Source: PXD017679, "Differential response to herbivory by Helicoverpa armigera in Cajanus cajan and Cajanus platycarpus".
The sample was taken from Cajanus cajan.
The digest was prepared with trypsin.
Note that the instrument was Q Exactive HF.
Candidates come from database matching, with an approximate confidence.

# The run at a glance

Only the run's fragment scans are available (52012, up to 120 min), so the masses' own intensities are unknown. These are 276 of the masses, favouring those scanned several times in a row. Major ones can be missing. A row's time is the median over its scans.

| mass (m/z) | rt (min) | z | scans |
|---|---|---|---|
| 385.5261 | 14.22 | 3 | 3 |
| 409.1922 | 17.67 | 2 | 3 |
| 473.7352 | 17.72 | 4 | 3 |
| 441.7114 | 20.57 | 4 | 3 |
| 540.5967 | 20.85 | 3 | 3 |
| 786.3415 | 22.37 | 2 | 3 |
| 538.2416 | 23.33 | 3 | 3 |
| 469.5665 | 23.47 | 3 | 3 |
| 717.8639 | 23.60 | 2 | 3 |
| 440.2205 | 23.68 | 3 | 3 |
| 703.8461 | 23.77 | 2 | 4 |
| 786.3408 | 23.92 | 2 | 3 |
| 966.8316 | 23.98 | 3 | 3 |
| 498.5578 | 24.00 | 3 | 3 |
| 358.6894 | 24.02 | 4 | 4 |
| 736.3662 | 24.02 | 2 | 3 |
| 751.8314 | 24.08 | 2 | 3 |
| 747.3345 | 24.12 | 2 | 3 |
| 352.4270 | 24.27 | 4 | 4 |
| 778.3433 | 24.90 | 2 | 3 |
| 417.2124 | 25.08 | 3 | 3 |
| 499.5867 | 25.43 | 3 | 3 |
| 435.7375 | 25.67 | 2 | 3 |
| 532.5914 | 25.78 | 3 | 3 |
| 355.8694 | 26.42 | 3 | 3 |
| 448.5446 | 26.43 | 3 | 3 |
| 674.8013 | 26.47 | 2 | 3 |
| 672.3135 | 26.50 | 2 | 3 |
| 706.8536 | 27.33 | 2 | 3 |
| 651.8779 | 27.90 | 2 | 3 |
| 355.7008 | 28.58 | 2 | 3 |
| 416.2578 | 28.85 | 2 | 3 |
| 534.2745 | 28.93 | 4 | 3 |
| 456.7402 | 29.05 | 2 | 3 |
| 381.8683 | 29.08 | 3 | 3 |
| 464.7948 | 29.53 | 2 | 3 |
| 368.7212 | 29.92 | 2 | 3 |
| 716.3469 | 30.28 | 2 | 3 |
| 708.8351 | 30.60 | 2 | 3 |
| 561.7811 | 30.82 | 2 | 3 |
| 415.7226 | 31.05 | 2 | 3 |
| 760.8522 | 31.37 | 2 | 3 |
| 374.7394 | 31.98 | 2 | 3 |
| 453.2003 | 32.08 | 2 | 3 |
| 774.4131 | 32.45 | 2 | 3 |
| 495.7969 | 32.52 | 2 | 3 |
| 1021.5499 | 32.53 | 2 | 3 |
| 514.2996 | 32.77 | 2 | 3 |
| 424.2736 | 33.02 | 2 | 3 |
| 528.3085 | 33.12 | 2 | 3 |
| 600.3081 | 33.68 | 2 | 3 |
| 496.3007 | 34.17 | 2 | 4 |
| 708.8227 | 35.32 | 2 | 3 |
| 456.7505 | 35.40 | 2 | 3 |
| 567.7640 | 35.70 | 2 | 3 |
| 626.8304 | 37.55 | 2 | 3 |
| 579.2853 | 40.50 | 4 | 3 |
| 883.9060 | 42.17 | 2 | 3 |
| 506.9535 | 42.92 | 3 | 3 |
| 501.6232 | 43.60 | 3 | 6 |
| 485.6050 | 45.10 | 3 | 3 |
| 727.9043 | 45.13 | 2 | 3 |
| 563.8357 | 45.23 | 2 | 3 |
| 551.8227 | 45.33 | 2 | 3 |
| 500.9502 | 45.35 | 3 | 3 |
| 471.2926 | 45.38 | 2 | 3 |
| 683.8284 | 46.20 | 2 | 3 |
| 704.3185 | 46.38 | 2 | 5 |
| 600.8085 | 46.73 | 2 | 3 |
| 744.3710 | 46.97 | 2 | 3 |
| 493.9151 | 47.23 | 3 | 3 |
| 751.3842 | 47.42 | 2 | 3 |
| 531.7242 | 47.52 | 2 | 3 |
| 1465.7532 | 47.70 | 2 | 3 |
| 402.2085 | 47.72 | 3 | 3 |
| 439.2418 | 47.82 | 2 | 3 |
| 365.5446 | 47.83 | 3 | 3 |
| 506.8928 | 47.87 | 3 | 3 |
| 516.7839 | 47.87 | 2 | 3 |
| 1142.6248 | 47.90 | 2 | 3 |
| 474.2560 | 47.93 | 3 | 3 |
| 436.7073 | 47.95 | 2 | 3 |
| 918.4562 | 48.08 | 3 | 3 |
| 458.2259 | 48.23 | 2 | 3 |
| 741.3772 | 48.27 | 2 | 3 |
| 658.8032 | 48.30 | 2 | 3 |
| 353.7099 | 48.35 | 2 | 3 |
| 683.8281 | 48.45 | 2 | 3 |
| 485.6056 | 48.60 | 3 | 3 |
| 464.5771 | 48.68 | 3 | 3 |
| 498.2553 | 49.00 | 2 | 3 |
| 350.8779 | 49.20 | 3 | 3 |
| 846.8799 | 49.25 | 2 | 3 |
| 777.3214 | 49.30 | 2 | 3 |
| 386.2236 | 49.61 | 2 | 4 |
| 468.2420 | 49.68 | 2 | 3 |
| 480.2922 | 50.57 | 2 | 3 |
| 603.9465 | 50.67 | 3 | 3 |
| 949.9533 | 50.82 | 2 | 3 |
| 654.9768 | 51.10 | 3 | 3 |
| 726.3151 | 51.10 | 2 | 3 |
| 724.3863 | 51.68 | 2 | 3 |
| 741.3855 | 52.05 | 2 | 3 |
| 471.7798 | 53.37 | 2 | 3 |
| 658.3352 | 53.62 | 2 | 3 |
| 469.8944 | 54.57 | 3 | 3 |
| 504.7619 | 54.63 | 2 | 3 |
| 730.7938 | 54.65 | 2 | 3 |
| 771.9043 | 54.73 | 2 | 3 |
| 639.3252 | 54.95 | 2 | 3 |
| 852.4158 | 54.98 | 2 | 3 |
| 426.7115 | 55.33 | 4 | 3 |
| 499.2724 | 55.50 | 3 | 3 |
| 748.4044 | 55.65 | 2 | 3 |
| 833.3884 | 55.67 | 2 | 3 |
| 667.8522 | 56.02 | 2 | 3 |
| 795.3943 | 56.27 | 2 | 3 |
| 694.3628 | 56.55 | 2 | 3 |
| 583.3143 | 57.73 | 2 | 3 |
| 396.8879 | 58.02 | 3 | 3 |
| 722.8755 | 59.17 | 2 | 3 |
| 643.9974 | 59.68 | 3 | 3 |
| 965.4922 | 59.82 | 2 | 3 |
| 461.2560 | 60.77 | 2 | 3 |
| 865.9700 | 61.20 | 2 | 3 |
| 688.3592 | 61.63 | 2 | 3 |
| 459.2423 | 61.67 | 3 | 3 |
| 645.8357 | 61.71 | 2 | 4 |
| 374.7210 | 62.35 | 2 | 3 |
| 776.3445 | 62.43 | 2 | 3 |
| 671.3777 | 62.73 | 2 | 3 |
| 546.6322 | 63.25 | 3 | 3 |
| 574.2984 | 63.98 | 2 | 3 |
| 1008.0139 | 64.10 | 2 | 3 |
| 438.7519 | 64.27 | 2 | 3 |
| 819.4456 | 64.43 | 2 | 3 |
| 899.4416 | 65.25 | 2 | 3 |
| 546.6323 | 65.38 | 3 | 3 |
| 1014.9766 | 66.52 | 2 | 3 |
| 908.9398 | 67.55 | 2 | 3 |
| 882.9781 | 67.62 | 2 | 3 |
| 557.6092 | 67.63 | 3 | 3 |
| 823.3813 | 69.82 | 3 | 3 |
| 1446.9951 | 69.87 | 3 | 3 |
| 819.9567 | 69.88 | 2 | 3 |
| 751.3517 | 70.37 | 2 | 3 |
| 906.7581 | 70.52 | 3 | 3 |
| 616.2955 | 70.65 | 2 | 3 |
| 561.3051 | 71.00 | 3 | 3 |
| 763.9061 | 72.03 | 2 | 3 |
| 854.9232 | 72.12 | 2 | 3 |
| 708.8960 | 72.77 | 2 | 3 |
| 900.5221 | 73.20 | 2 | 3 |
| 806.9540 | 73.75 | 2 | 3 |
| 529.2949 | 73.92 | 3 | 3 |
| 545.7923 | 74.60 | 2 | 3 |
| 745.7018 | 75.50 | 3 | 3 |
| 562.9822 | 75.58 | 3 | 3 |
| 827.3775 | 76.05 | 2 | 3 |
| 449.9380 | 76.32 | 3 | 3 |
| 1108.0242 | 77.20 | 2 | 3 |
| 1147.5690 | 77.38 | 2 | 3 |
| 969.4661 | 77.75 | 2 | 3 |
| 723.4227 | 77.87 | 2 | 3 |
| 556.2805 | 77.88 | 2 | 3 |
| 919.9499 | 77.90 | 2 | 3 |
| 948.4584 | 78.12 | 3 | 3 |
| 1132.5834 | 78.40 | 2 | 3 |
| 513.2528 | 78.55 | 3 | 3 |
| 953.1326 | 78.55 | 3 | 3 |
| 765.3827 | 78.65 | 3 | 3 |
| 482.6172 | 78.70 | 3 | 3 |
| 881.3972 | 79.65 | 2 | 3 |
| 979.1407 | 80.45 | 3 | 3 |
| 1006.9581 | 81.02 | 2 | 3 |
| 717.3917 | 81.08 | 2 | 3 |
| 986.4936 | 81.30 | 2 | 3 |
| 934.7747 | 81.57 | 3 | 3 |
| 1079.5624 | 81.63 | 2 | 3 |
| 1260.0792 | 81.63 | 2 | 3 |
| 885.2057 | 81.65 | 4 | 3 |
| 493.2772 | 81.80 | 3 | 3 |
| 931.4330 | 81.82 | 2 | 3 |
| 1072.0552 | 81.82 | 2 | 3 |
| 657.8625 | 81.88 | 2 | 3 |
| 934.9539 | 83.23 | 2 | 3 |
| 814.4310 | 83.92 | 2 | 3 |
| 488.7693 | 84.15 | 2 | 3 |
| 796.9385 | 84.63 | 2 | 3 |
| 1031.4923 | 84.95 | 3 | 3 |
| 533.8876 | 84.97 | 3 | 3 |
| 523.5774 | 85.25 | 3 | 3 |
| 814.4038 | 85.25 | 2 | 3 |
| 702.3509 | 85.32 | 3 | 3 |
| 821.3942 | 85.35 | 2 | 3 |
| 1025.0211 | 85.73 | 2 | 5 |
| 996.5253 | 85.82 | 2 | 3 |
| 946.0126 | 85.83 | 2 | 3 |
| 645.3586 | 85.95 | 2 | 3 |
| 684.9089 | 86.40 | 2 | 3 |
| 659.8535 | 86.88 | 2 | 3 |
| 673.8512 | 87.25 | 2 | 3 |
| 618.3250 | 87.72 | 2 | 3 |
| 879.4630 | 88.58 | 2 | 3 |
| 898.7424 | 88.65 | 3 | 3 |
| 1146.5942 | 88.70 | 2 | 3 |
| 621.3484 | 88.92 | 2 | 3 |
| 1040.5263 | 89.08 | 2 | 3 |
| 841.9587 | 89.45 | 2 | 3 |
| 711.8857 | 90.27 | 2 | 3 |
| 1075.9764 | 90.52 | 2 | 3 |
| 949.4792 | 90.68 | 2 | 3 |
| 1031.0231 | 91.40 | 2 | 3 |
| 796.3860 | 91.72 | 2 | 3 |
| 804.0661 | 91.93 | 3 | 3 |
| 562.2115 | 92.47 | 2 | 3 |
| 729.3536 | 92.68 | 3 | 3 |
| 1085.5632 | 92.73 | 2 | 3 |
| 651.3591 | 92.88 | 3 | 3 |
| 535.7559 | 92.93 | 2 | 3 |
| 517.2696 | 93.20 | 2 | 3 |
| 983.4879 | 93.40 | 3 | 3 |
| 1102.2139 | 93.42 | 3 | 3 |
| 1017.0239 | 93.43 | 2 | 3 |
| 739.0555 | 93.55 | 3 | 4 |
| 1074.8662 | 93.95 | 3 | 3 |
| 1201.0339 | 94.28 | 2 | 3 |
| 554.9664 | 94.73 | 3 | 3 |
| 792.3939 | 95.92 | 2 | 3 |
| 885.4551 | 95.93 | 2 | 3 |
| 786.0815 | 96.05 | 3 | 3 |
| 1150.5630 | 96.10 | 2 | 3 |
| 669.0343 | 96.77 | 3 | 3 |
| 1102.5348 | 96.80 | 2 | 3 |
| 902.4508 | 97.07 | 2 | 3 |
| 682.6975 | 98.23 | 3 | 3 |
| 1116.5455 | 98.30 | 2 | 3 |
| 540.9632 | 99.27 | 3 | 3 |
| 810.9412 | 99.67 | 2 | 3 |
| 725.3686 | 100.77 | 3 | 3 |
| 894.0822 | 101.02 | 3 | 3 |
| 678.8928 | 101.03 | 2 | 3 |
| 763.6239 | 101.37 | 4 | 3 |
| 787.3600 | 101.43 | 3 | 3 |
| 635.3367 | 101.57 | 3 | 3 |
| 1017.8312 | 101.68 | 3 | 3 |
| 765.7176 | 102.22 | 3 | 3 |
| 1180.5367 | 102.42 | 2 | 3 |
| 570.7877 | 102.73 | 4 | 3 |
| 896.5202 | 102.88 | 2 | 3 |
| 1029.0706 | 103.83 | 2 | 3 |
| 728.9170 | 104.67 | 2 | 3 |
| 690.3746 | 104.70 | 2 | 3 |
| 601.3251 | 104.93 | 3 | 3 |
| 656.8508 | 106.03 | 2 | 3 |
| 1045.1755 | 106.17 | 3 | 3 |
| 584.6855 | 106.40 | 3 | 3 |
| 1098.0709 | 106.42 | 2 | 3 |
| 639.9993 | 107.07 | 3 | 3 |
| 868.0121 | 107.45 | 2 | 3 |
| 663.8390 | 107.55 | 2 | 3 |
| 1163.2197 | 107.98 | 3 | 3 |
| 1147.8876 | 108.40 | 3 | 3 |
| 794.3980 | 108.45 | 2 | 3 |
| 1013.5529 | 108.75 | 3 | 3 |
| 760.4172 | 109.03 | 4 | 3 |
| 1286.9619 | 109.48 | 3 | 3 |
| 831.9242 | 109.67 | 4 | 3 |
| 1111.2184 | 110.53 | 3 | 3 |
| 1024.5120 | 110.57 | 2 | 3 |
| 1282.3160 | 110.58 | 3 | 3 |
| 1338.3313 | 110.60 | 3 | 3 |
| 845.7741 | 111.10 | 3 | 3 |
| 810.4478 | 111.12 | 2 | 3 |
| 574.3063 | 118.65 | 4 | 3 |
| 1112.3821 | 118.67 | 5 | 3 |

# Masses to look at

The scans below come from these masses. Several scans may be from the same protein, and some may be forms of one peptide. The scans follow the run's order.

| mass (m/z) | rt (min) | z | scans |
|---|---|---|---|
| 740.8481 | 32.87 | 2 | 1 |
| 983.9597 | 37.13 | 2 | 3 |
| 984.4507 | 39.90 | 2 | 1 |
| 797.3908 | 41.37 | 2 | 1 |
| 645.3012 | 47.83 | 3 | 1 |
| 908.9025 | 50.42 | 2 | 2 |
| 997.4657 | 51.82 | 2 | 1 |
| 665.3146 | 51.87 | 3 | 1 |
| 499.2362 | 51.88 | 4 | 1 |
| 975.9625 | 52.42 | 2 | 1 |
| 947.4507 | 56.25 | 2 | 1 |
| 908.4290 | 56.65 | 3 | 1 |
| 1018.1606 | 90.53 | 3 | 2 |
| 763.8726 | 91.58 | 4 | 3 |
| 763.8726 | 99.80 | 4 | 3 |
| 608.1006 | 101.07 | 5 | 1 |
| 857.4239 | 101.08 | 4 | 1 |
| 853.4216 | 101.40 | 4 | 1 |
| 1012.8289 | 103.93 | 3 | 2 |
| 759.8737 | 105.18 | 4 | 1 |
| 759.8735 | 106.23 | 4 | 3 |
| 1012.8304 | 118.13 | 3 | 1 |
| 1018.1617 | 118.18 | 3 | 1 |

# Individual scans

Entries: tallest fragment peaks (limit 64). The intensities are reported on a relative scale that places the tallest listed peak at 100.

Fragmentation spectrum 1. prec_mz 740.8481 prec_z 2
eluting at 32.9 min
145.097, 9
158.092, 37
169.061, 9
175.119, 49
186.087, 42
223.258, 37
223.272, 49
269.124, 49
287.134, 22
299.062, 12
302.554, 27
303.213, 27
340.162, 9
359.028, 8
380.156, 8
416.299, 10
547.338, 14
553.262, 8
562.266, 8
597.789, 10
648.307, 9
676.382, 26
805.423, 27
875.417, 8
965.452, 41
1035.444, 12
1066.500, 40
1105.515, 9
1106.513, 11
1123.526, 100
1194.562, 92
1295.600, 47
Best candidate: NATAGTC[+57.0215]EEMIKR
How sure: 0.99
Assignments: a2 158.09, b2-NH3 169.06, y1 175.12, b2 186.09, b3-H2O 269.12, b3 287.13, y2 303.21, b4-H2O 340.16, y3 416.30, y4 547.34, y9-H2O++ 553.26, y9++ 562.27, y10++ 597.79, y11++ 648.31, y5 676.38, y6 805.42, y7 965.45, y8 1066.50, y9-H2O 1105.52, y9-H2O M+1 1106.51, y9 1123.53, y10 1194.56, y11 1295.60

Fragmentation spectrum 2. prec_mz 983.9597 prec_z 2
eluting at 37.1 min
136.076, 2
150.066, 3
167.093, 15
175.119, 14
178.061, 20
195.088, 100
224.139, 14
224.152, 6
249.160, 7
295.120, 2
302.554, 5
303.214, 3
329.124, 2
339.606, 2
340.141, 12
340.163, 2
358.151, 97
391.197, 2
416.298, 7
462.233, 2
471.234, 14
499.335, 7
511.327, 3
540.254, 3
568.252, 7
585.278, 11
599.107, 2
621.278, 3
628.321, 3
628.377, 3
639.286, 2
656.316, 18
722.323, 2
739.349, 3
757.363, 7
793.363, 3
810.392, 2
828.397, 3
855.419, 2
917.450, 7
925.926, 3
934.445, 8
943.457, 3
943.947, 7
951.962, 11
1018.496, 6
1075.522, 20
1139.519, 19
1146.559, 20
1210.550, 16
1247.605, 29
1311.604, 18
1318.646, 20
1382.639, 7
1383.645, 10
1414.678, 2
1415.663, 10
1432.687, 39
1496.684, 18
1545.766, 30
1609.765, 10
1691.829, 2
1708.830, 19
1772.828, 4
Against scan 1, this peptide measures about 486.22 Da heavier. The peaks in common include scan 1's y1, y2 and y3. Shifted by that mass: that scan's y9 to 1609.77 (y14 here).
Best candidate: GHYLNATAGTC[+57.0215]EEM[+15.9949]IKR
How sure: 0.99
Assignments: imm(Y) 136.08, a2 167.09, y1 175.12, b2 195.09, y2 303.21, b3-H2O 340.14, b3 358.15, YLN internal 391.20, y3 416.30, YLNA internal 462.23, b4 471.23, y4-CH4SO 499.34, b5-NH3 568.25, b5 585.28, a6 628.32, y5-CH4SO 628.38, b6-NH3 639.29, b6 656.32, b7-H2O 739.35, b7 757.36, b8-H2O 810.39, b8 828.40, y7-CH4SO 917.45, p-CH4SO++ 951.96, y8-CH4SO 1018.50, y9-CH4SO 1075.52, y9 1139.52, y10-CH4SO 1146.56, y10 1210.55, y11-CH4SO 1247.61, y11 1311.60, y12-CH4SO 1318.65, y12 1382.64, y12 M+1 1383.65, y13-CH4SO 1432.69, y13 1496.68, y14-CH4SO 1545.77, y14 1609.77, y15-CH4SO 1708.83, y15 1772.83

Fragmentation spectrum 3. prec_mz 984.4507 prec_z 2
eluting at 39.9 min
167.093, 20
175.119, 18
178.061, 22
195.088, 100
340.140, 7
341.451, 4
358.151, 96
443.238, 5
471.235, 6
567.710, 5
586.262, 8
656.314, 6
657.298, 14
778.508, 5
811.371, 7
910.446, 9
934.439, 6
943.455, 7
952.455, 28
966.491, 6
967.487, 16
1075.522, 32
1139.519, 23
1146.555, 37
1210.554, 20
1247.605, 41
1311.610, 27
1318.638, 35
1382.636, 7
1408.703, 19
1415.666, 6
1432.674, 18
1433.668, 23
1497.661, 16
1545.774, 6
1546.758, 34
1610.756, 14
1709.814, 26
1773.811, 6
Compared with scan 2, this peptide measures about 0.98 Da heavier. Recurring here: that scan's b2, b3, b4, y1, y9, y10, y11 and y12. Shifted by that mass: scan 2's b5 to 586.26, b6 to 657.30, y13 to 1497.66, y14 to 1610.76, y15 to 1773.81.
Best candidate: GHYLN[+0.9840]ATAGTC[+57.0215]EEM[+15.9949]IKR
How sure: 0.99
Assignments: a2 167.09, y1 175.12, b2 195.09, b3-H2O 340.14, b3 358.15, a4 443.24, b4 471.24, b5 586.26, b6 657.30, b8-H2O 811.37, p-CH4SO++ 952.46, y9-CH4SO 1075.52, y9 1139.52, y10-CH4SO 1146.56, y10 1210.55, y11-CH4SO 1247.61, y11 1311.61, y12-CH4SO 1318.64, y12 1382.64, y13-CH4SO 1433.67, y13 1497.66, y14-CH4SO 1546.76, y14 1610.76, y15-CH4SO 1709.81, y15 1773.81

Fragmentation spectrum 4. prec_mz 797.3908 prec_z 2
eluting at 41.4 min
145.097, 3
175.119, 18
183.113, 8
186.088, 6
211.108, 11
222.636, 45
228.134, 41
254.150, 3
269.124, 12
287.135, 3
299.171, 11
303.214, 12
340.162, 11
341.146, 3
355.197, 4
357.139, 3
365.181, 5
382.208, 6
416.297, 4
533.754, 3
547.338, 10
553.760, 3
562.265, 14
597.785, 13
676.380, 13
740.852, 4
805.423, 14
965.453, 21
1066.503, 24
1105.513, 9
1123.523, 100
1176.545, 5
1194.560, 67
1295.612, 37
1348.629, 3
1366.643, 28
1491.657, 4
Relative to scan 1, the neutral mass is about 113.09 Da heavier. Recurring here: that scan's y6, y7, y8, y9, y9++, y10, y10++ and y11. Shifted by that mass: that scan's b2 to 299.17 (b3 here).
Best candidate: LNATAGTC[+57.0215]EEMIKR
How sure: 0.99
Assignments: y1 175.12, NA internal 186.09, b2-NH3 211.11, b2 228.13, NAT-H2O internal 269.12, NAT internal 287.14, b3 299.17, y2 303.21, b4-H2O 382.21, y3 416.30, y8++ 533.75, y4 547.34, y9++ 562.27, y10++ 597.79, y5 676.38, y13++ 740.85, y6 805.42, y7 965.45, y8 1066.50, y9-H2O 1105.51, y9 1123.52, y10-H2O 1176.55, y10 1194.56, y11 1295.61, y12-H2O 1348.63, y12 1366.64

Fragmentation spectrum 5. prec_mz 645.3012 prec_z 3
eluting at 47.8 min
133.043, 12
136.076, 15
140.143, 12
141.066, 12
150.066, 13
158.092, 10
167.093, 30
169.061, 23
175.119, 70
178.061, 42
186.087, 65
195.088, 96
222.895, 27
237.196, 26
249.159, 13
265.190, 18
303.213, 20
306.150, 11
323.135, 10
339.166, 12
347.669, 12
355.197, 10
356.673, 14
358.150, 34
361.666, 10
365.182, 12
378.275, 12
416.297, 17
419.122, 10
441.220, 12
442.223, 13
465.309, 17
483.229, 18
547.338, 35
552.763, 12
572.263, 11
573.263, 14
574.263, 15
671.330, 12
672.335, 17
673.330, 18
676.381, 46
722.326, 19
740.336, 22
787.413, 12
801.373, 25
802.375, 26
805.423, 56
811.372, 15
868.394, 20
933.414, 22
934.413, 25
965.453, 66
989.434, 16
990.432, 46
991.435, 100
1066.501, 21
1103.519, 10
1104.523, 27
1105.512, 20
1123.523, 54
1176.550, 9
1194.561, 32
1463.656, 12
Compared with scan 2, this peptide measures about 33.02 Da lighter. Shared peaks include that scan's b2, b3, y1, y2 and y3. Shifted by that mass: scan 2's y13 to 1463.66.
Best candidate: GHYLN[-17.0265]ATAGTC[+57.0215]EEMIKR
How sure: 0.70
Assignments: imm(C(cam)) 133.04, imm(Y) 136.08, N[-17.0265]A-CO internal 141.07, y1-NH3 158.09, a2 167.09, N[-17.0265]A internal 169.06, y1 175.12, b2 195.09, y2 303.21, b3 358.15, b7-H2O++ 361.67, y3 416.30, C[+57.0215]EE internal 419.12, y7++ 483.23, y4 547.34, y5 676.38, b7-H2O 722.33, b7 740.34, y6-H2O 787.41, y6 805.42, b8 811.37, b9 868.39, y7 965.45, y8 1066.50, y9-H2O 1105.51, y9 1123.52, y10-H2O 1176.55, y10 1194.56, y13 1463.66

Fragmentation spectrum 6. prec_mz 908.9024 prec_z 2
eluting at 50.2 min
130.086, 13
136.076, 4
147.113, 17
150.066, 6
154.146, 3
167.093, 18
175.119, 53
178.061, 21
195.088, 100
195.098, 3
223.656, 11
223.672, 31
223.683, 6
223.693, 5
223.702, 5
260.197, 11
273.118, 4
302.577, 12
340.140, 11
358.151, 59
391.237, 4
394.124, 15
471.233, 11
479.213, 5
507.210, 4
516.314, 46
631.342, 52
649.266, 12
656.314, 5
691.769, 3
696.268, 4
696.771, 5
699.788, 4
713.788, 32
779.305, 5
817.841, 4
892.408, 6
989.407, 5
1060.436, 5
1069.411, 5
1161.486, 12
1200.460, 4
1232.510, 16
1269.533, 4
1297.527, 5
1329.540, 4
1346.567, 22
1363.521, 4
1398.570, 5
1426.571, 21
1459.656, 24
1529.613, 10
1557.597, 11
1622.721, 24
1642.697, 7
Relative to scan 2, the neutral mass is about 150.11 Da lighter. The peaks in common include scan 2's b2, b3, b4 and b6. Moved by the same mass: scan 2's y9 to 989.41 (y8 here), y10 to 1060.44 (y9 here), y11 to 1161.49 (y10 here), y12 to 1232.51 (y11 here), y13 to 1346.57 (y12 here).
Best candidate: GHYLNATAGTC[+57.0215]EEMIK and a sodium ion in place of a proton (+21.982 Da), position not fixed by the fragments
How sure: 0.90
Assignments: y1-NH3 130.09, imm(Y) 136.08, y1 147.11, a2 167.09, b2 195.09, y2 260.20, b3-H2O 340.14, b3 358.15, y3 391.24, b4 471.23, b12++ 649.27, b6 656.31, b13++ 713.79, b14++ 779.31, y8 989.41, y9 1060.44, y10 1161.49, y11 1232.51, a12 1269.53, b12 1297.53, y12-NH3 1329.54, y12 1346.57, a13 1398.57, b13 1426.57, y13 1459.66, a14 1529.61, b14 1557.60, y14 1622.72

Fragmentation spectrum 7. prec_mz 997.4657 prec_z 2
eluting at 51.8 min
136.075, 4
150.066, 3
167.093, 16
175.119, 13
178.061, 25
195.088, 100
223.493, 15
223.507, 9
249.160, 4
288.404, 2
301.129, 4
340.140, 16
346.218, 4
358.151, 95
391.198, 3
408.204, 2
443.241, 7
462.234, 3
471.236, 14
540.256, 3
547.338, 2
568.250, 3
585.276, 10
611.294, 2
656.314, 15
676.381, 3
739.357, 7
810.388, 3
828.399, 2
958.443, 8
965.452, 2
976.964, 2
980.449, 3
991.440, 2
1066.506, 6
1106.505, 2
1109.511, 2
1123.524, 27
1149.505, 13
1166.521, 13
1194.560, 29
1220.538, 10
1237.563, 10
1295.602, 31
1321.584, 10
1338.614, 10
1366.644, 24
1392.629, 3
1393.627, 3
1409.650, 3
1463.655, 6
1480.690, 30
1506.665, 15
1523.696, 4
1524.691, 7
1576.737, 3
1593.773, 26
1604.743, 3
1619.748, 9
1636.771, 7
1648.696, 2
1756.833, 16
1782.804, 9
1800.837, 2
Best candidate: no reliable match

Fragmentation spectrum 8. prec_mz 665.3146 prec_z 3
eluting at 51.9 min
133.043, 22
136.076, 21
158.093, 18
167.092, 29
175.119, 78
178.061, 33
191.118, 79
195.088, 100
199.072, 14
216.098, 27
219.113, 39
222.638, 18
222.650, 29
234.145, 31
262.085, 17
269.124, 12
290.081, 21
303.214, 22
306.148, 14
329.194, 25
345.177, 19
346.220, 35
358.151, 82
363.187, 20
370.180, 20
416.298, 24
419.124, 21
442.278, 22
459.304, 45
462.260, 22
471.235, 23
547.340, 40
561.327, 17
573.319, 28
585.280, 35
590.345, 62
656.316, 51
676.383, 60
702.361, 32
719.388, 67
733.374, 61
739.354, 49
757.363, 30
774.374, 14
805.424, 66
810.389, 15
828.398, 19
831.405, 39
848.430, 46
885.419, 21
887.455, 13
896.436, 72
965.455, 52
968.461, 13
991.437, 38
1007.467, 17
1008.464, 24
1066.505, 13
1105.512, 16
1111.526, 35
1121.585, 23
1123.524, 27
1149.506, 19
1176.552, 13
Against scan 2, the neutral mass is about 27.02 Da heavier. Shared peaks include scan 2's b2, b3, b4, b5, b6, b7, b8 and y1.
Best candidate: GHYLNATAGTC[+57.0215]EEMIK[+43.0058]R
How sure: 0.90
Assignments: imm(C(cam)) 133.04, imm(Y) 136.08, y1-NH3 158.09, a2 167.09, y1 175.12, b2 195.09, TC[+57.0215] internal 262.09, C[+57.0215]E internal 290.08, y2-NH3 329.19, y2 346.22, b3 358.15, b7-H2O++ 370.18, C[+57.0215]EE internal 419.12, y3-NH3 442.28, y3 459.30, b4 471.24, y4-NH3 573.32, b5 585.28, y4 590.35, b6 656.32, y5-NH3 702.36, y5 719.39, b7-H2O 739.35, b7 757.36, b8-H2O 810.39, b8 828.40, y6-NH3 831.41, y6 848.43, b9 885.42, b10-H2O 968.46, y7-NH3 991.44, y7 1008.46, y9-NH3 1149.51

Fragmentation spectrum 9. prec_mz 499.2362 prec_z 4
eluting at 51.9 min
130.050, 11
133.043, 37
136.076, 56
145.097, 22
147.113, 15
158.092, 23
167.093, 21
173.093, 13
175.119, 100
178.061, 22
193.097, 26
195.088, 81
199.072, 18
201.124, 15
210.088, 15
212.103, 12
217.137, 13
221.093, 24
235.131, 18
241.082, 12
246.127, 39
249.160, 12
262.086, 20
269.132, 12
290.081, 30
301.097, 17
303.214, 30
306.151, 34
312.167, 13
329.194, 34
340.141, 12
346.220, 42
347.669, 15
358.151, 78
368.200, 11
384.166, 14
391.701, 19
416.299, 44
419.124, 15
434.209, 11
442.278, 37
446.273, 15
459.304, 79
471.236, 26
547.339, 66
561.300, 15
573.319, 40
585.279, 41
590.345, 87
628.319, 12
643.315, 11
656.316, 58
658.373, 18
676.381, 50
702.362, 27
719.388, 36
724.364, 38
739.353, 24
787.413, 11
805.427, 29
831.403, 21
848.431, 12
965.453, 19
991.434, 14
Same neutral mass as scan 8, at another charge and at about the same time. Shared peaks include scan 8's b5, b6, y1, y2, y3, y4, y5 and y6.
Best candidate: GHYLNATAGTC[+57.0215]EEMIK[+43.0058]R
How sure: 0.90
Assignments: imm(C(cam)) 133.04, imm(Y) 136.08, AT-CO internal 145.10, y1-NH3 158.09, a2 167.09, AT internal 173.09, y1 175.12, b2 195.09, TC[+57.0215] internal 262.09, C[+57.0215]E internal 290.08, y2-NH3 329.19, b3-H2O 340.14, y2 346.22, b3 358.15, C[+57.0215]EE internal 419.12, b9-H2O++ 434.21, y3-NH3 442.28, y3 459.30, b4 471.24, y4-NH3 573.32, b5 585.28, y4 590.35, a6 628.32, b6 656.32, y5-NH3 702.36, y5 719.39, b7-H2O 739.35, y6-NH3 831.40, y6 848.43, y7-NH3 991.43

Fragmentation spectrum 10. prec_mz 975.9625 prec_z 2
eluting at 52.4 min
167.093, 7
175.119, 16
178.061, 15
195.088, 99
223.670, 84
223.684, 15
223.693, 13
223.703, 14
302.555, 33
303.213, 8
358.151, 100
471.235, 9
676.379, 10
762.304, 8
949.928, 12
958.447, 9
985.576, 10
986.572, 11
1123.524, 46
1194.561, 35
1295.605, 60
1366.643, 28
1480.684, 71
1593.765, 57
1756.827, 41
Against scan 2, the neutral mass is about 15.99 Da lighter. Recurring here: that scan's b2, b3, b4, y1 and y2. Shifted by that mass: scan 2's y9 to 1123.52, y10 to 1194.56, y11 to 1295.61, y12 to 1366.64, y13 to 1480.68.
Best candidate: GHYLNATAGTC[+57.0215]EEMIKR
How sure: 0.99
Assignments: a2 167.09, y1 175.12, b2 195.09, y2 303.21, b3 358.15, b4 471.24, y5 676.38, y9 1123.52, y10 1194.56, y11 1295.61, y12 1366.64, y13 1480.68, y14 1593.77, y15 1756.83

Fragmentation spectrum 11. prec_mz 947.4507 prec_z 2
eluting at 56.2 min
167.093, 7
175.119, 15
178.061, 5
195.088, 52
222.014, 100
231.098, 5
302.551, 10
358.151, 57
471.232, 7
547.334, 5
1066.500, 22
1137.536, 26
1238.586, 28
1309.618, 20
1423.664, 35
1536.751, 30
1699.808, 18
Compared with scan 10, this peptide measures about 57.02 Da lighter. Shared peaks include scan 10's b2, b3, b4 and y1. Shifted by that mass: that scan's y9 to 1066.50, y10 to 1137.54, y11 to 1238.59, y12 to 1309.62, y13 to 1423.66.
Best candidate: GHYLNATAGTCEEMIKR
How sure: 0.99
Assignments: a2 167.09, y1 175.12, b2 195.09, b3 358.15, b4 471.23, y4 547.33, y9 1066.50, y10 1137.54, y11 1238.59, y12 1309.62, y13 1423.66, y14 1536.75, y15 1699.81

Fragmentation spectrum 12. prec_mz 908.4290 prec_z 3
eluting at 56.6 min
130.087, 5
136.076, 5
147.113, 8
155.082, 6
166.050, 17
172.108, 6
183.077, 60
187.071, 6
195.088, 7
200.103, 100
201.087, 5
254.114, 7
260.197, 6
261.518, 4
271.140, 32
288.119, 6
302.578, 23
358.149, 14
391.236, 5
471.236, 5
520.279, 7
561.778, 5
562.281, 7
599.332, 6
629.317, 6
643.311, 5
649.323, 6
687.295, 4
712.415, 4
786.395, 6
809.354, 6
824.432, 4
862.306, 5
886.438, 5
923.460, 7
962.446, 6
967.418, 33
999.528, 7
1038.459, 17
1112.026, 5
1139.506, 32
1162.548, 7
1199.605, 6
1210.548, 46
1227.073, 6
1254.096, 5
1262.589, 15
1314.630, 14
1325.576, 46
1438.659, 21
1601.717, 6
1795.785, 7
Relative to scan 6, this peptide measures about 906.47 Da heavier. The peaks in common include scan 6's y1, y2 and y3.
Best candidate: AQAETGEIKGHYLN[+0.9840]ATAGTC[+57.0215]EEMIK
How sure: 0.99
Assignments: y1-NH3 130.09, imm(Y) 136.08, y1 147.11, a2 172.11, b2-NH3 183.08, GE internal 187.07, GH internal 195.09, b2 200.10, AE internal 201.09, b3-NH3 254.11, y2 260.20, b3 271.14, ETG internal 288.12, GHY internal 358.15, y3 391.24, GHYL internal 471.24, y4 520.28, b11++ 561.78, b11++ M+1 562.28, b12++ 643.31, y5 649.32, b7 687.30, y6 809.35, y17++ 962.45, y8 967.42, y9 1038.46, y20++ 1112.03, y10 1139.51, y21++ 1162.55, y11 1210.55, y22++ 1227.07, y23++ 1262.59, y12 1325.58, y13 1438.66, y14 1601.72, y16 1795.79

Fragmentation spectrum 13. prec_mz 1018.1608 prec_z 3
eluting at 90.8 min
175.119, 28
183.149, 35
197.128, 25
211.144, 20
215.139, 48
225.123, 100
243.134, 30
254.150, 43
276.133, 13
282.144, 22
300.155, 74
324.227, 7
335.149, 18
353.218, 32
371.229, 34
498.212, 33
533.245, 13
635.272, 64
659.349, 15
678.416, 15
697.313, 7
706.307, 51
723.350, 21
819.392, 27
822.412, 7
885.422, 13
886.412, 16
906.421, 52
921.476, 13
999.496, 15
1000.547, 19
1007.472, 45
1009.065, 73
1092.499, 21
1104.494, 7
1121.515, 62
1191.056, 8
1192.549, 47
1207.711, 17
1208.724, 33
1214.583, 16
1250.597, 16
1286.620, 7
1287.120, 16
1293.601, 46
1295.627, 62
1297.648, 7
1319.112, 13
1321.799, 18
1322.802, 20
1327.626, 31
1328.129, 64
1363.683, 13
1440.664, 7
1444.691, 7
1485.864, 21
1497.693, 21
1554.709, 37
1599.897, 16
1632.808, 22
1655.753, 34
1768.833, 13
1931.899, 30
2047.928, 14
Best candidate: ELGVPIIM[+15.9949]HDYLTGGFTANTSLAHYC[+57.0215]R
How sure: 0.99
Assignments: y1 175.12, PI-CO internal 183.15, VP internal 197.13, PI internal 211.14, a2 215.14, b2-H2O 225.12, b2 243.13, GVP internal 254.15, b3-H2O 282.14, b3 300.16, PII internal 324.23, y2 335.15, y3 498.21, y4 635.27, y5 706.31, PIIM[+15.9949]HD internal 723.35, y6 819.39, y7 906.42, y8 1007.47, y19++ 1092.50, y9-NH3 1104.49, y9 1121.52, y10 1192.55, y11 1293.60, y23-CH4SO++ 1295.63, y23-NH3++ 1319.11, y23++ 1327.63, y23++ M+1 1328.13, y12 1440.66, y13 1497.69, y14 1554.71, y15 1655.75, y16 1768.83, y17 1931.90

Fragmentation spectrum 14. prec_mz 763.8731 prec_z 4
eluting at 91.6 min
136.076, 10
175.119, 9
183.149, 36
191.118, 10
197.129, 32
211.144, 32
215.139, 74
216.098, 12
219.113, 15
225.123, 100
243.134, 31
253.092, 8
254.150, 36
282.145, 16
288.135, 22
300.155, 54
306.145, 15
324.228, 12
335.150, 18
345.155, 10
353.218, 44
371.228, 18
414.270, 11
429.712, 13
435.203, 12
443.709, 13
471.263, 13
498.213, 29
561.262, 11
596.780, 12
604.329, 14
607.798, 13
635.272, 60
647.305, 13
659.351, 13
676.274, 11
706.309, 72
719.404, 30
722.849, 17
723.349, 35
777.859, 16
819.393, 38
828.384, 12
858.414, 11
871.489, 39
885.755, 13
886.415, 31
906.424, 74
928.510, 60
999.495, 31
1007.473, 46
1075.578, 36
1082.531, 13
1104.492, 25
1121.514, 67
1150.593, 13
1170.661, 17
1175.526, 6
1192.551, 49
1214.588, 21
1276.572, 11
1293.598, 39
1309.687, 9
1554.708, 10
Same neutral mass as scan 13, in a different charge state. Recurring here: that scan's y5, y6, y7, y8, y9, y10, y11 and y14.
Best candidate: ELGVPIIM[+15.9949]HDYLTGGFTANTSLAHYC[+57.0215]R
How sure: 0.99
Assignments: imm(Y) 136.08, y1 175.12, PI-CO internal 183.15, VP internal 197.13, PI internal 211.14, a2 215.14, NT internal 216.10, b2-H2O 225.12, b2 243.13, HD internal 253.09, GVP internal 254.15, b3-H2O 282.15, GFT-H2O internal 288.14, b3 300.16, GFT internal 306.15, PII internal 324.23, y2 335.15, PIIM[+15.9949] internal 471.26, y3 498.21, y9++ 561.26, y10++ 596.78, y4 635.27, y11++ 647.31, y5 706.31, PIIM[+15.9949]HD internal 723.35, y14++ 777.86, y6 819.39, y15++ 828.38, y7 906.42, y8 1007.47, y9-NH3 1104.49, y9 1121.51, y10-NH3 1175.53, y10 1192.55, y11-NH3 1276.57, y11 1293.60, y14 1554.71

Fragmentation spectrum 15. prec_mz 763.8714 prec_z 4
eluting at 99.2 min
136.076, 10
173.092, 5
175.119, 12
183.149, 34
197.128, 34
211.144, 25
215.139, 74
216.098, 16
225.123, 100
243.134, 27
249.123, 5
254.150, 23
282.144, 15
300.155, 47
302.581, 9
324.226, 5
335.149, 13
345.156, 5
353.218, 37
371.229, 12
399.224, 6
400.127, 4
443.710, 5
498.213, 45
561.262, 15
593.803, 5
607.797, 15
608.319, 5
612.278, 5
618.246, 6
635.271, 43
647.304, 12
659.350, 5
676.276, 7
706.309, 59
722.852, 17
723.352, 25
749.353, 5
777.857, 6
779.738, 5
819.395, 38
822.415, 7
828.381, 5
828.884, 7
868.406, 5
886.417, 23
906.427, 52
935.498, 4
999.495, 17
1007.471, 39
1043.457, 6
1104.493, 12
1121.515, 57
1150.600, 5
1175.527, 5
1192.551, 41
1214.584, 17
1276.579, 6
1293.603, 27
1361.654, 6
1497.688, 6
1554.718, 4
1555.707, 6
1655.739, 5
The same neutral mass as scan 13, at another charge, but 8 min later. Recurring here: scan 13's y6, y7, y8, y9, y10, y11, y13 and y14.
Best candidate: ELGVPIIM[+15.9949]HDYLTGGFTANTSLAHYC[+57.0215]R
How sure: 0.99
Assignments: imm(Y) 136.08, TA internal 173.09, y1 175.12, PI-CO internal 183.15, VP internal 197.13, PI internal 211.14, a2 215.14, NT internal 216.10, b2-H2O 225.12, b2 243.13, FT internal 249.12, GVP internal 254.15, b3-H2O 282.14, b3 300.16, PII internal 324.23, y2 335.15, a4 371.23, b4 399.22, M[+15.9949]HD internal 400.13, y3 498.21, y9++ 561.26, PIIM[+15.9949]H internal 608.32, y4-NH3 618.25, y4 635.27, y11++ 647.30, y5 706.31, PIIM[+15.9949]HD internal 723.35, y13++ 749.35, y14++ 777.86, y6 819.40, y15++ 828.38, y15++ M+1 828.88, y7 906.43, y8 1007.47, y9-NH3 1104.49, y9 1121.52, y10-NH3 1175.53, y10 1192.55, y11-NH3 1276.58, y11 1293.60, y13 1497.69, y14 1554.72

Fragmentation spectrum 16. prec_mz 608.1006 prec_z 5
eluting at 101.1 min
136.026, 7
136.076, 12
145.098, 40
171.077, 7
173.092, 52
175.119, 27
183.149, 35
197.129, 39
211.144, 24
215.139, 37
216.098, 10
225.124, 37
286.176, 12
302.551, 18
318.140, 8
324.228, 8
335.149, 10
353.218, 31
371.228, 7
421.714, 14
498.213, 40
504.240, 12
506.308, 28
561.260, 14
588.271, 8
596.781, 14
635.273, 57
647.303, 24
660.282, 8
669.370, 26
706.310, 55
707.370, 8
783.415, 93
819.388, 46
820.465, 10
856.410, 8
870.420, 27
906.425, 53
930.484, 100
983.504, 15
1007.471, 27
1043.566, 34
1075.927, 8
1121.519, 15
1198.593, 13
Against scan 15, the neutral mass is about 15.99 Da lighter. Shared peaks include scan 15's y4, y5, y6, y7, y8, y9, y9++ and y11++.
Best candidate: ELGVPIIMHDYLTGGFTANTSLAHYC[+57.0215]R
How sure: 0.90
Assignments: imm(Y) 136.08, y1 175.12, PI-CO internal 183.15, VP internal 197.13, PI internal 211.14, a2 215.14, NT internal 216.10, b2-H2O 225.12, y4++ 318.14, PII internal 324.23, y2 335.15, y3 498.21, y8++ 504.24, y9++ 561.26, y10-NH3++ 588.27, y10++ 596.78, y4 635.27, y11++ 647.30, y5 706.31, y6 819.39, y7 906.43, y8 1007.47, y9 1121.52
Probably co-isolated: TALFNYLFAR [z=2] - b2 173.09, b3 286.18, y4 506.31, y5 669.37, y6 783.42, y7 930.48, y8 1043.57

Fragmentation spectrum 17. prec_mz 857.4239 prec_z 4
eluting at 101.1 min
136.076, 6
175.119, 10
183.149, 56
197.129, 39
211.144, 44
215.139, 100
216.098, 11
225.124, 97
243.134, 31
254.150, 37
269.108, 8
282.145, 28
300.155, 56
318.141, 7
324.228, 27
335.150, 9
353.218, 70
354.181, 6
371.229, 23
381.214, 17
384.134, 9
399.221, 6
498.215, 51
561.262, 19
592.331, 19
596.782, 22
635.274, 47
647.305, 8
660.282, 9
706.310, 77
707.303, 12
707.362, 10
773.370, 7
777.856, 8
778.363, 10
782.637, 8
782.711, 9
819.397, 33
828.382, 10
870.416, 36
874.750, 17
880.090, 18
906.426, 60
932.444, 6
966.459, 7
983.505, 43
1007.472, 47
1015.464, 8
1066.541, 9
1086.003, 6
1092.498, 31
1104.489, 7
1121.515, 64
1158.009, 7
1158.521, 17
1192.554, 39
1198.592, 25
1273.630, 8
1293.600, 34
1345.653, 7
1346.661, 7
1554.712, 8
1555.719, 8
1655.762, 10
Against scan 14, this peptide measures about 374.20 Da heavier. Recurring here: that scan's y9++, y10, y10++, y11, y11++, y14, y14++ and y15++.
Best candidate: FARELGVPIIM[+15.9949]HDYLTGGFTANTSLAHYC[+57.0215]R
How sure: 0.98
Assignments: imm(Y) 136.08, y1 175.12, TGG internal 216.10, GVP internal 254.15, ELG-H2O internal 282.15, ELG internal 300.16, y4++ 318.14, PII internal 324.23, y2 335.15, y3 498.22, y9++ 561.26, y10++ 596.78, y4 635.27, y11++ 647.31, y5 706.31, y14++ 777.86, y14++ M+1 778.36, y6 819.40, y15++ 828.38, y7 906.43, y17++ 966.46, y8 1007.47, y18-NH3++ 1015.46, y19++ 1092.50, y9-NH3 1104.49, y9 1121.52, y10 1192.55, y11 1293.60, y14 1554.71, y14 M+1 1555.72, y15 1655.76

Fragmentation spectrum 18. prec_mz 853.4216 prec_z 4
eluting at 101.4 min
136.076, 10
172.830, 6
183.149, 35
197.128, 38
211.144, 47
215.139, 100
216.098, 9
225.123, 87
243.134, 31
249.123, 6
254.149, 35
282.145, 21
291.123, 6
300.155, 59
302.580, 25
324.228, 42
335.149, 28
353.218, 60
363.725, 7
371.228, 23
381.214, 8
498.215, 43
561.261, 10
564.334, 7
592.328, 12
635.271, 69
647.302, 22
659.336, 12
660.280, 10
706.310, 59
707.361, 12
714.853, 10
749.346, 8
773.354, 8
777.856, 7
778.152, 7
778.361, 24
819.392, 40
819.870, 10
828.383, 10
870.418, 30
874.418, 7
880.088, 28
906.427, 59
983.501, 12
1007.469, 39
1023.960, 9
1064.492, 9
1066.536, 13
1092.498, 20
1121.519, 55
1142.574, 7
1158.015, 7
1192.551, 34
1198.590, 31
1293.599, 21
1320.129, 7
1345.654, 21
Relative to scan 17, the neutral mass is about 16.01 Da lighter. Shared peaks include that scan's y9, y9++, y10, y11, y11++, y14++, y15++ and y19++.
Best candidate: FARELGVPIIMHDYLTGGFTANTSLAHYC[+57.0215]R
How sure: 0.99
Assignments: imm(Y) 136.08, TGG internal 216.10, GVP internal 254.15, ELG-H2O internal 282.15, ELG internal 300.16, PII internal 324.23, y2 335.15, y3 498.22, y9++ 561.26, PIIMH internal 592.33, y4 635.27, y11++ 647.30, y5 706.31, y13++ 749.35, y14++ 777.86, y6 819.39, y15-NH3++ 819.87, y15++ 828.38, y23+++ 880.09, y7 906.43, y8 1007.47, y18++ 1023.96, y19++ 1092.50, y9 1121.52, y20++ 1158.02, y10 1192.55, y11 1293.60

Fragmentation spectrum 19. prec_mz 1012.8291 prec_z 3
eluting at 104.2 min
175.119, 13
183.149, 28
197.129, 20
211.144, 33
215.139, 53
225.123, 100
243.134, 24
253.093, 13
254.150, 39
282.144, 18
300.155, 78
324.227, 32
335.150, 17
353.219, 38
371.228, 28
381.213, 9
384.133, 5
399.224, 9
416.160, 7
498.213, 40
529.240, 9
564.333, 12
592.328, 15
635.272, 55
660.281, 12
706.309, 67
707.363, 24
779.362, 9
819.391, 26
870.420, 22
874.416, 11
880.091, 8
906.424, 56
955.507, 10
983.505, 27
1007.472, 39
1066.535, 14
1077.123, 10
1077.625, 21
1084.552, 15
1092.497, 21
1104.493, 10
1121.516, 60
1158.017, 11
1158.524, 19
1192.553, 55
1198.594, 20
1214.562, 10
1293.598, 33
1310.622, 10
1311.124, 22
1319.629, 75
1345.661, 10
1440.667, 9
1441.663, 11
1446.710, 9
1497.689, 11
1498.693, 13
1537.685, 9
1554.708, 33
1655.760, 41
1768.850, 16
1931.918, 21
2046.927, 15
The same neutral mass as scan 16, at another charge, but 3 min later. The peaks in common include scan 16's y2, y3, y4, y5, y6, y7, y8 and y9.
Best candidate: ELGVPIIMHDYLTGGFTANTSLAHYC[+57.0215]R
How sure: 0.99
Assignments: y1 175.12, PI-CO internal 183.15, VP internal 197.13, PI internal 211.14, a2 215.14, b2-H2O 225.12, b2 243.13, HD internal 253.09, GVP internal 254.15, b3-H2O 282.14, b3 300.16, PII internal 324.23, y2 335.15, a4 371.23, b4-H2O 381.21, MHD internal 384.13, b4 399.22, y3 498.21, HDYL internal 529.24, PIIMH internal 592.33, y4 635.27, y5 706.31, y6 819.39, y7 906.42, y8 1007.47, y19++ 1092.50, y9-NH3 1104.49, y9 1121.52, y20++ 1158.02, y20++ M+1 1158.52, y10 1192.55, y21++ 1214.56, y11 1293.60, y23-H2O++ 1310.62, y23-NH3++ 1311.12, y23++ 1319.63, y12 1440.67, y12 M+1 1441.66, y13 1497.69, y13 M+1 1498.69, y14-NH3 1537.69, y14 1554.71, y15 1655.76, y16 1768.85, y17 1931.92, y18 2046.93

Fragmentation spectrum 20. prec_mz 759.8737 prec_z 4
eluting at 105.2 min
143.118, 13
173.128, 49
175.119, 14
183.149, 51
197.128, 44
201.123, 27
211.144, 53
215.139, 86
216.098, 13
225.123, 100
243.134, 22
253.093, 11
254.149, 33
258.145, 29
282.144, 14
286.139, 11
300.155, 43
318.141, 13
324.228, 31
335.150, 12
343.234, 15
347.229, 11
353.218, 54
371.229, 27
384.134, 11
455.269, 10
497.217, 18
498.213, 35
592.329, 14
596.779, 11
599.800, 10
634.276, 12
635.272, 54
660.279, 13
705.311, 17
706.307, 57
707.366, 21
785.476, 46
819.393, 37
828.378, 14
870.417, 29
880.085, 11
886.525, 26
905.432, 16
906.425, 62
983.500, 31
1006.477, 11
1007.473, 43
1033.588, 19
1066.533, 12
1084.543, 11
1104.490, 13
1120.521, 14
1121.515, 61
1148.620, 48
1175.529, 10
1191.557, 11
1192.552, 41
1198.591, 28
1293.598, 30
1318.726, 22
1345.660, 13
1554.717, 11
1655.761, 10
The same neutral mass as scan 19, in a different charge state. Shared peaks include scan 19's y6, y7, y8, y9, y10, y11, y14 and y15.
Best candidate: ELGVPIIMHDYLTGGFTANTSLAHYC[+57.0215]R
How sure: 0.99
Assignments: SL-CO internal 173.13, y1 175.12, PI-CO internal 183.15, VP internal 197.13, SL internal 201.12, PI internal 211.14, a2 215.14, NT internal 216.10, b2-H2O 225.12, b2 243.13, HD internal 253.09, GVP internal 254.15, b3-H2O 282.14, b3 300.16, y4++ 318.14, PII internal 324.23, y2 335.15, MHD internal 384.13, PIIM internal 455.27, IMHD internal 497.22, y3 498.21, PIIMH internal 592.33, y10++ 596.78, y4 635.27, y5 706.31, y6 819.39, y15++ 828.38, y23+++ 880.09, y7 906.43, y8 1007.47, y9-NH3 1104.49, y9 1121.52, y10-NH3 1175.53, y10 1192.55, y11 1293.60, y14 1554.72, y15 1655.76

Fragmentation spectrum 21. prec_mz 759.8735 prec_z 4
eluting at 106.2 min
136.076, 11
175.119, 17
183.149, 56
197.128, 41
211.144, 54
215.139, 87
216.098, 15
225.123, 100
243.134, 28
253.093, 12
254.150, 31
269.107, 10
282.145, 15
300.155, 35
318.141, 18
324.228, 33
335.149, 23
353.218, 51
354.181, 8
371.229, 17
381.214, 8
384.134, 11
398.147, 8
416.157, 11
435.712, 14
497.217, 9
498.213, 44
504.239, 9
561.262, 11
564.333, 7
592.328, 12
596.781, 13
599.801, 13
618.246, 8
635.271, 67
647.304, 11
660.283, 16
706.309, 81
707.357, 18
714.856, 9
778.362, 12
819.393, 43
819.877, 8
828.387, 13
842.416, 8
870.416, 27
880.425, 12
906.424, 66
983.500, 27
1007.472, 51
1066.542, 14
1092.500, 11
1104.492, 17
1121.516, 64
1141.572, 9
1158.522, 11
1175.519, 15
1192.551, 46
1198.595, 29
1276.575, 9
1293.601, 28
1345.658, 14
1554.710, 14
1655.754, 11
Same neutral mass as scan 19, at another charge, but 2 min later. Recurring here: that scan's y7, y8, y9, y10, y11, y14, y15 and y19++.
Best candidate: ELGVPIIMHDYLTGGFTANTSLAHYC[+57.0215]R
How sure: 0.99
Assignments: imm(Y) 136.08, y1 175.12, PI-CO internal 183.15, VP internal 197.13, PI internal 211.14, a2 215.14, NT internal 216.10, b2-H2O 225.12, b2 243.13, HD internal 253.09, GVP internal 254.15, MH internal 269.11, b3-H2O 282.15, b3 300.16, y4++ 318.14, PII internal 324.23, y2 335.15, b4-H2O 381.21, MHD internal 384.13, HDY internal 416.16, IMHD internal 497.22, y3 498.21, y8++ 504.24, y9++ 561.26, PIIMH internal 592.33, y10++ 596.78, y4-NH3 618.25, y4 635.27, y11++ 647.30, y5 706.31, PIIMHD internal 707.36, y6 819.39, y15-NH3++ 819.88, y15++ 828.39, y7 906.42, y8 1007.47, y19++ 1092.50, y9-NH3 1104.49, y9 1121.52, y10-NH3 1175.52, y10 1192.55, y11-NH3 1276.58, y11 1293.60, y14 1554.71, y15 1655.75

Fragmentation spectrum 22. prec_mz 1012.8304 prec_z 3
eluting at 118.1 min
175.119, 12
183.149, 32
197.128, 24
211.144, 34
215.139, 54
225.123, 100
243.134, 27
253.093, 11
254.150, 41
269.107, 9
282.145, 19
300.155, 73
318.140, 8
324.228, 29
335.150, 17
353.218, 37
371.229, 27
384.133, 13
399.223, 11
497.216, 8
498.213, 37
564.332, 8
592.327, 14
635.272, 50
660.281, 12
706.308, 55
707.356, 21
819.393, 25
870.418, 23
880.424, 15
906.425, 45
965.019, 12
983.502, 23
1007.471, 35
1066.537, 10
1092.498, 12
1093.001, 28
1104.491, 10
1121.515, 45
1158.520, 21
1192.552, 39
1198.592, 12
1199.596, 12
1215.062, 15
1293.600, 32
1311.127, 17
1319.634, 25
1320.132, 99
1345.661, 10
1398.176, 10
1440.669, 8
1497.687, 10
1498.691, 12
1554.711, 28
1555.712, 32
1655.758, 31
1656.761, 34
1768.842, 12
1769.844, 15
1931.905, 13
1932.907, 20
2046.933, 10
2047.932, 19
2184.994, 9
The same neutral mass as scan 16, at another charge, but 17 min later. Shared peaks include scan 16's y3, y4, y4++, y5, y6, y7, y8 and y9.
Best candidate: ELGVPIIMHDYLTGGFTANTSLAHYC[+57.0215]R
How sure: 0.99
Assignments: y1 175.12, PI-CO internal 183.15, VP internal 197.13, PI internal 211.14, a2 215.14, b2-H2O 225.12, b2 243.13, HD internal 253.09, GVP internal 254.15, MH internal 269.11, b3-H2O 282.15, b3 300.16, y4++ 318.14, PII internal 324.23, y2 335.15, a4 371.23, MHD internal 384.13, b4 399.22, IMHD internal 497.22, y3 498.21, PIIMH internal 592.33, y4 635.27, y5 706.31, PIIMHD internal 707.36, y6 819.39, y7 906.43, y8 1007.47, y19++ 1092.50, y19++ M+1 1093.00, y9-NH3 1104.49, y9 1121.52, y10 1192.55, y11 1293.60, y23-NH3++ 1311.13, y23++ 1319.63, y12 1440.67, y13 1497.69, y13 M+1 1498.69, y14 1554.71, y14 M+1 1555.71, y15 1655.76, y15 M+1 1656.76, y16 1768.84, y16 M+1 1769.84, y17 1931.91, y17 M+1 1932.91, y18 2046.93, y18 M+1 2047.93

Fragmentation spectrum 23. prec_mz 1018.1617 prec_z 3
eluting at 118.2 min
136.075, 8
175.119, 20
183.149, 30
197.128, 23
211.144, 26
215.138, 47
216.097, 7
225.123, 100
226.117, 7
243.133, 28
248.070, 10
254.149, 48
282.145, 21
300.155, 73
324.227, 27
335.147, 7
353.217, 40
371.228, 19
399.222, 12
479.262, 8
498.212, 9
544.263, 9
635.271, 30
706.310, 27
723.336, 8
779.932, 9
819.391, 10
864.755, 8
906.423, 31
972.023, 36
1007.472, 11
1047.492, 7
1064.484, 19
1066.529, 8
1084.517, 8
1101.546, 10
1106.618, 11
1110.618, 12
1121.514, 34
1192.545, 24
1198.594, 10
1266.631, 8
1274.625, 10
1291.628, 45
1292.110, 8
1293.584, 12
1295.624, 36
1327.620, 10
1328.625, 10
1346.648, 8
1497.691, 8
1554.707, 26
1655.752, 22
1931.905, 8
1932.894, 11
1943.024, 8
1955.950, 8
The same neutral mass as scan 14, in a different charge state, but 27 min later. Recurring here: that scan's y4, y5, y6, y7, y8, y9, y10 and y14.
Best candidate: ELGVPIIM[+15.9949]HDYLTGGFTANTSLAHYC[+57.0215]R
How sure: 0.99
Assignments: imm(Y) 136.08, y1 175.12, PI-CO internal 183.15, VP internal 197.13, PI internal 211.14, a2 215.14, NT internal 216.10, b2-H2O 225.12, b2 243.13, GVP internal 254.15, b3-H2O 282.15, b3 300.16, PII internal 324.23, y2 335.15, a4 371.23, b4 399.22, y3 498.21, y4 635.27, y5 706.31, y6 819.39, y7 906.42, y8 1007.47, y9 1121.51, y10 1192.55, y23-CH4SO++ 1295.62, y23++ 1327.62, y13 1497.69, y14 1554.71, y15 1655.75, y17 1931.91, y17 M+1 1932.89

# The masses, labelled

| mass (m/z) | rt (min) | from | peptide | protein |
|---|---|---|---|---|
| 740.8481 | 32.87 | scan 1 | NATAGTC[+57.0215]EEMIKR | rbcL |
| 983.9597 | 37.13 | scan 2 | GHYLNATAGTC[+57.0215]EEM[+15.9949]IKR | rbcL |
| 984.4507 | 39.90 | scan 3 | GHYLN[+0.9840]ATAGTC[+57.0215]EEM[+15.9949]IKR | rbcL |
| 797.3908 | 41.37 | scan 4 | LNATAGTC[+57.0215]EEMIKR | rbcL |
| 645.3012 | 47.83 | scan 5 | GHYLN[-17.0265]ATAGTC[+57.0215]EEMIKR (uncertain) | rbcL, if the peptide is right |
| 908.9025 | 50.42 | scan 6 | GHYLNATAGTC[+57.0215]EEMIK + a sodium ion in place of a proton (+21.982 Da) (site open) | rbcL |
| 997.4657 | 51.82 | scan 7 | unassigned | - |
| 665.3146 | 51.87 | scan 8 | GHYLNATAGTC[+57.0215]EEMIK[+43.0058]R | rbcL |
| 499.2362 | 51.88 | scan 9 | GHYLNATAGTC[+57.0215]EEMIK[+43.0058]R | rbcL |
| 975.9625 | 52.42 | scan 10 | GHYLNATAGTC[+57.0215]EEMIKR | rbcL |
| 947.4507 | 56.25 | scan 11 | GHYLNATAGTCEEMIKR | rbcL |
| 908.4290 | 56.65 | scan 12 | AQAETGEIKGHYLN[+0.9840]ATAGTC[+57.0215]EEMIK | rbcL |
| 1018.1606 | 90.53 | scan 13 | ELGVPIIM[+15.9949]HDYLTGGFTANTSLAHYC[+57.0215]R | rbcL |
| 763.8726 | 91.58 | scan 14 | ELGVPIIM[+15.9949]HDYLTGGFTANTSLAHYC[+57.0215]R | rbcL |
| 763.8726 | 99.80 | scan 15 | ELGVPIIM[+15.9949]HDYLTGGFTANTSLAHYC[+57.0215]R | rbcL |
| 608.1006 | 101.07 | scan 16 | ELGVPIIMHDYLTGGFTANTSLAHYC[+57.0215]R | rbcL |
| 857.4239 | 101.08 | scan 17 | FARELGVPIIM[+15.9949]HDYLTGGFTANTSLAHYC[+57.0215]R | rbcL |
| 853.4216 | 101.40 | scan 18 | FARELGVPIIMHDYLTGGFTANTSLAHYC[+57.0215]R | rbcL |
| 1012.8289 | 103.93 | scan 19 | ELGVPIIMHDYLTGGFTANTSLAHYC[+57.0215]R | rbcL |
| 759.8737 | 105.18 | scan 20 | ELGVPIIMHDYLTGGFTANTSLAHYC[+57.0215]R | rbcL |
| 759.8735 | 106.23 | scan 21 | ELGVPIIMHDYLTGGFTANTSLAHYC[+57.0215]R | rbcL |
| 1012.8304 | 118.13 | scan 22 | ELGVPIIMHDYLTGGFTANTSLAHYC[+57.0215]R | rbcL |
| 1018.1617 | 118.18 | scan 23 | ELGVPIIM[+15.9949]HDYLTGGFTANTSLAHYC[+57.0215]R | rbcL |

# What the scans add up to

- Scans 1, 2, 3, 4, 6, 8, 9, 10, 11, 12, 13, 14, 15, 16, 17, 18, 19, 20, 21, 22 and 23: 7 peptides of Ribulose bisphosphate carboxylase large chain (rbcL, O63094). These scans cover residues 228-253 and 256-285 of its 473 residues. Scan 5 may belong here too.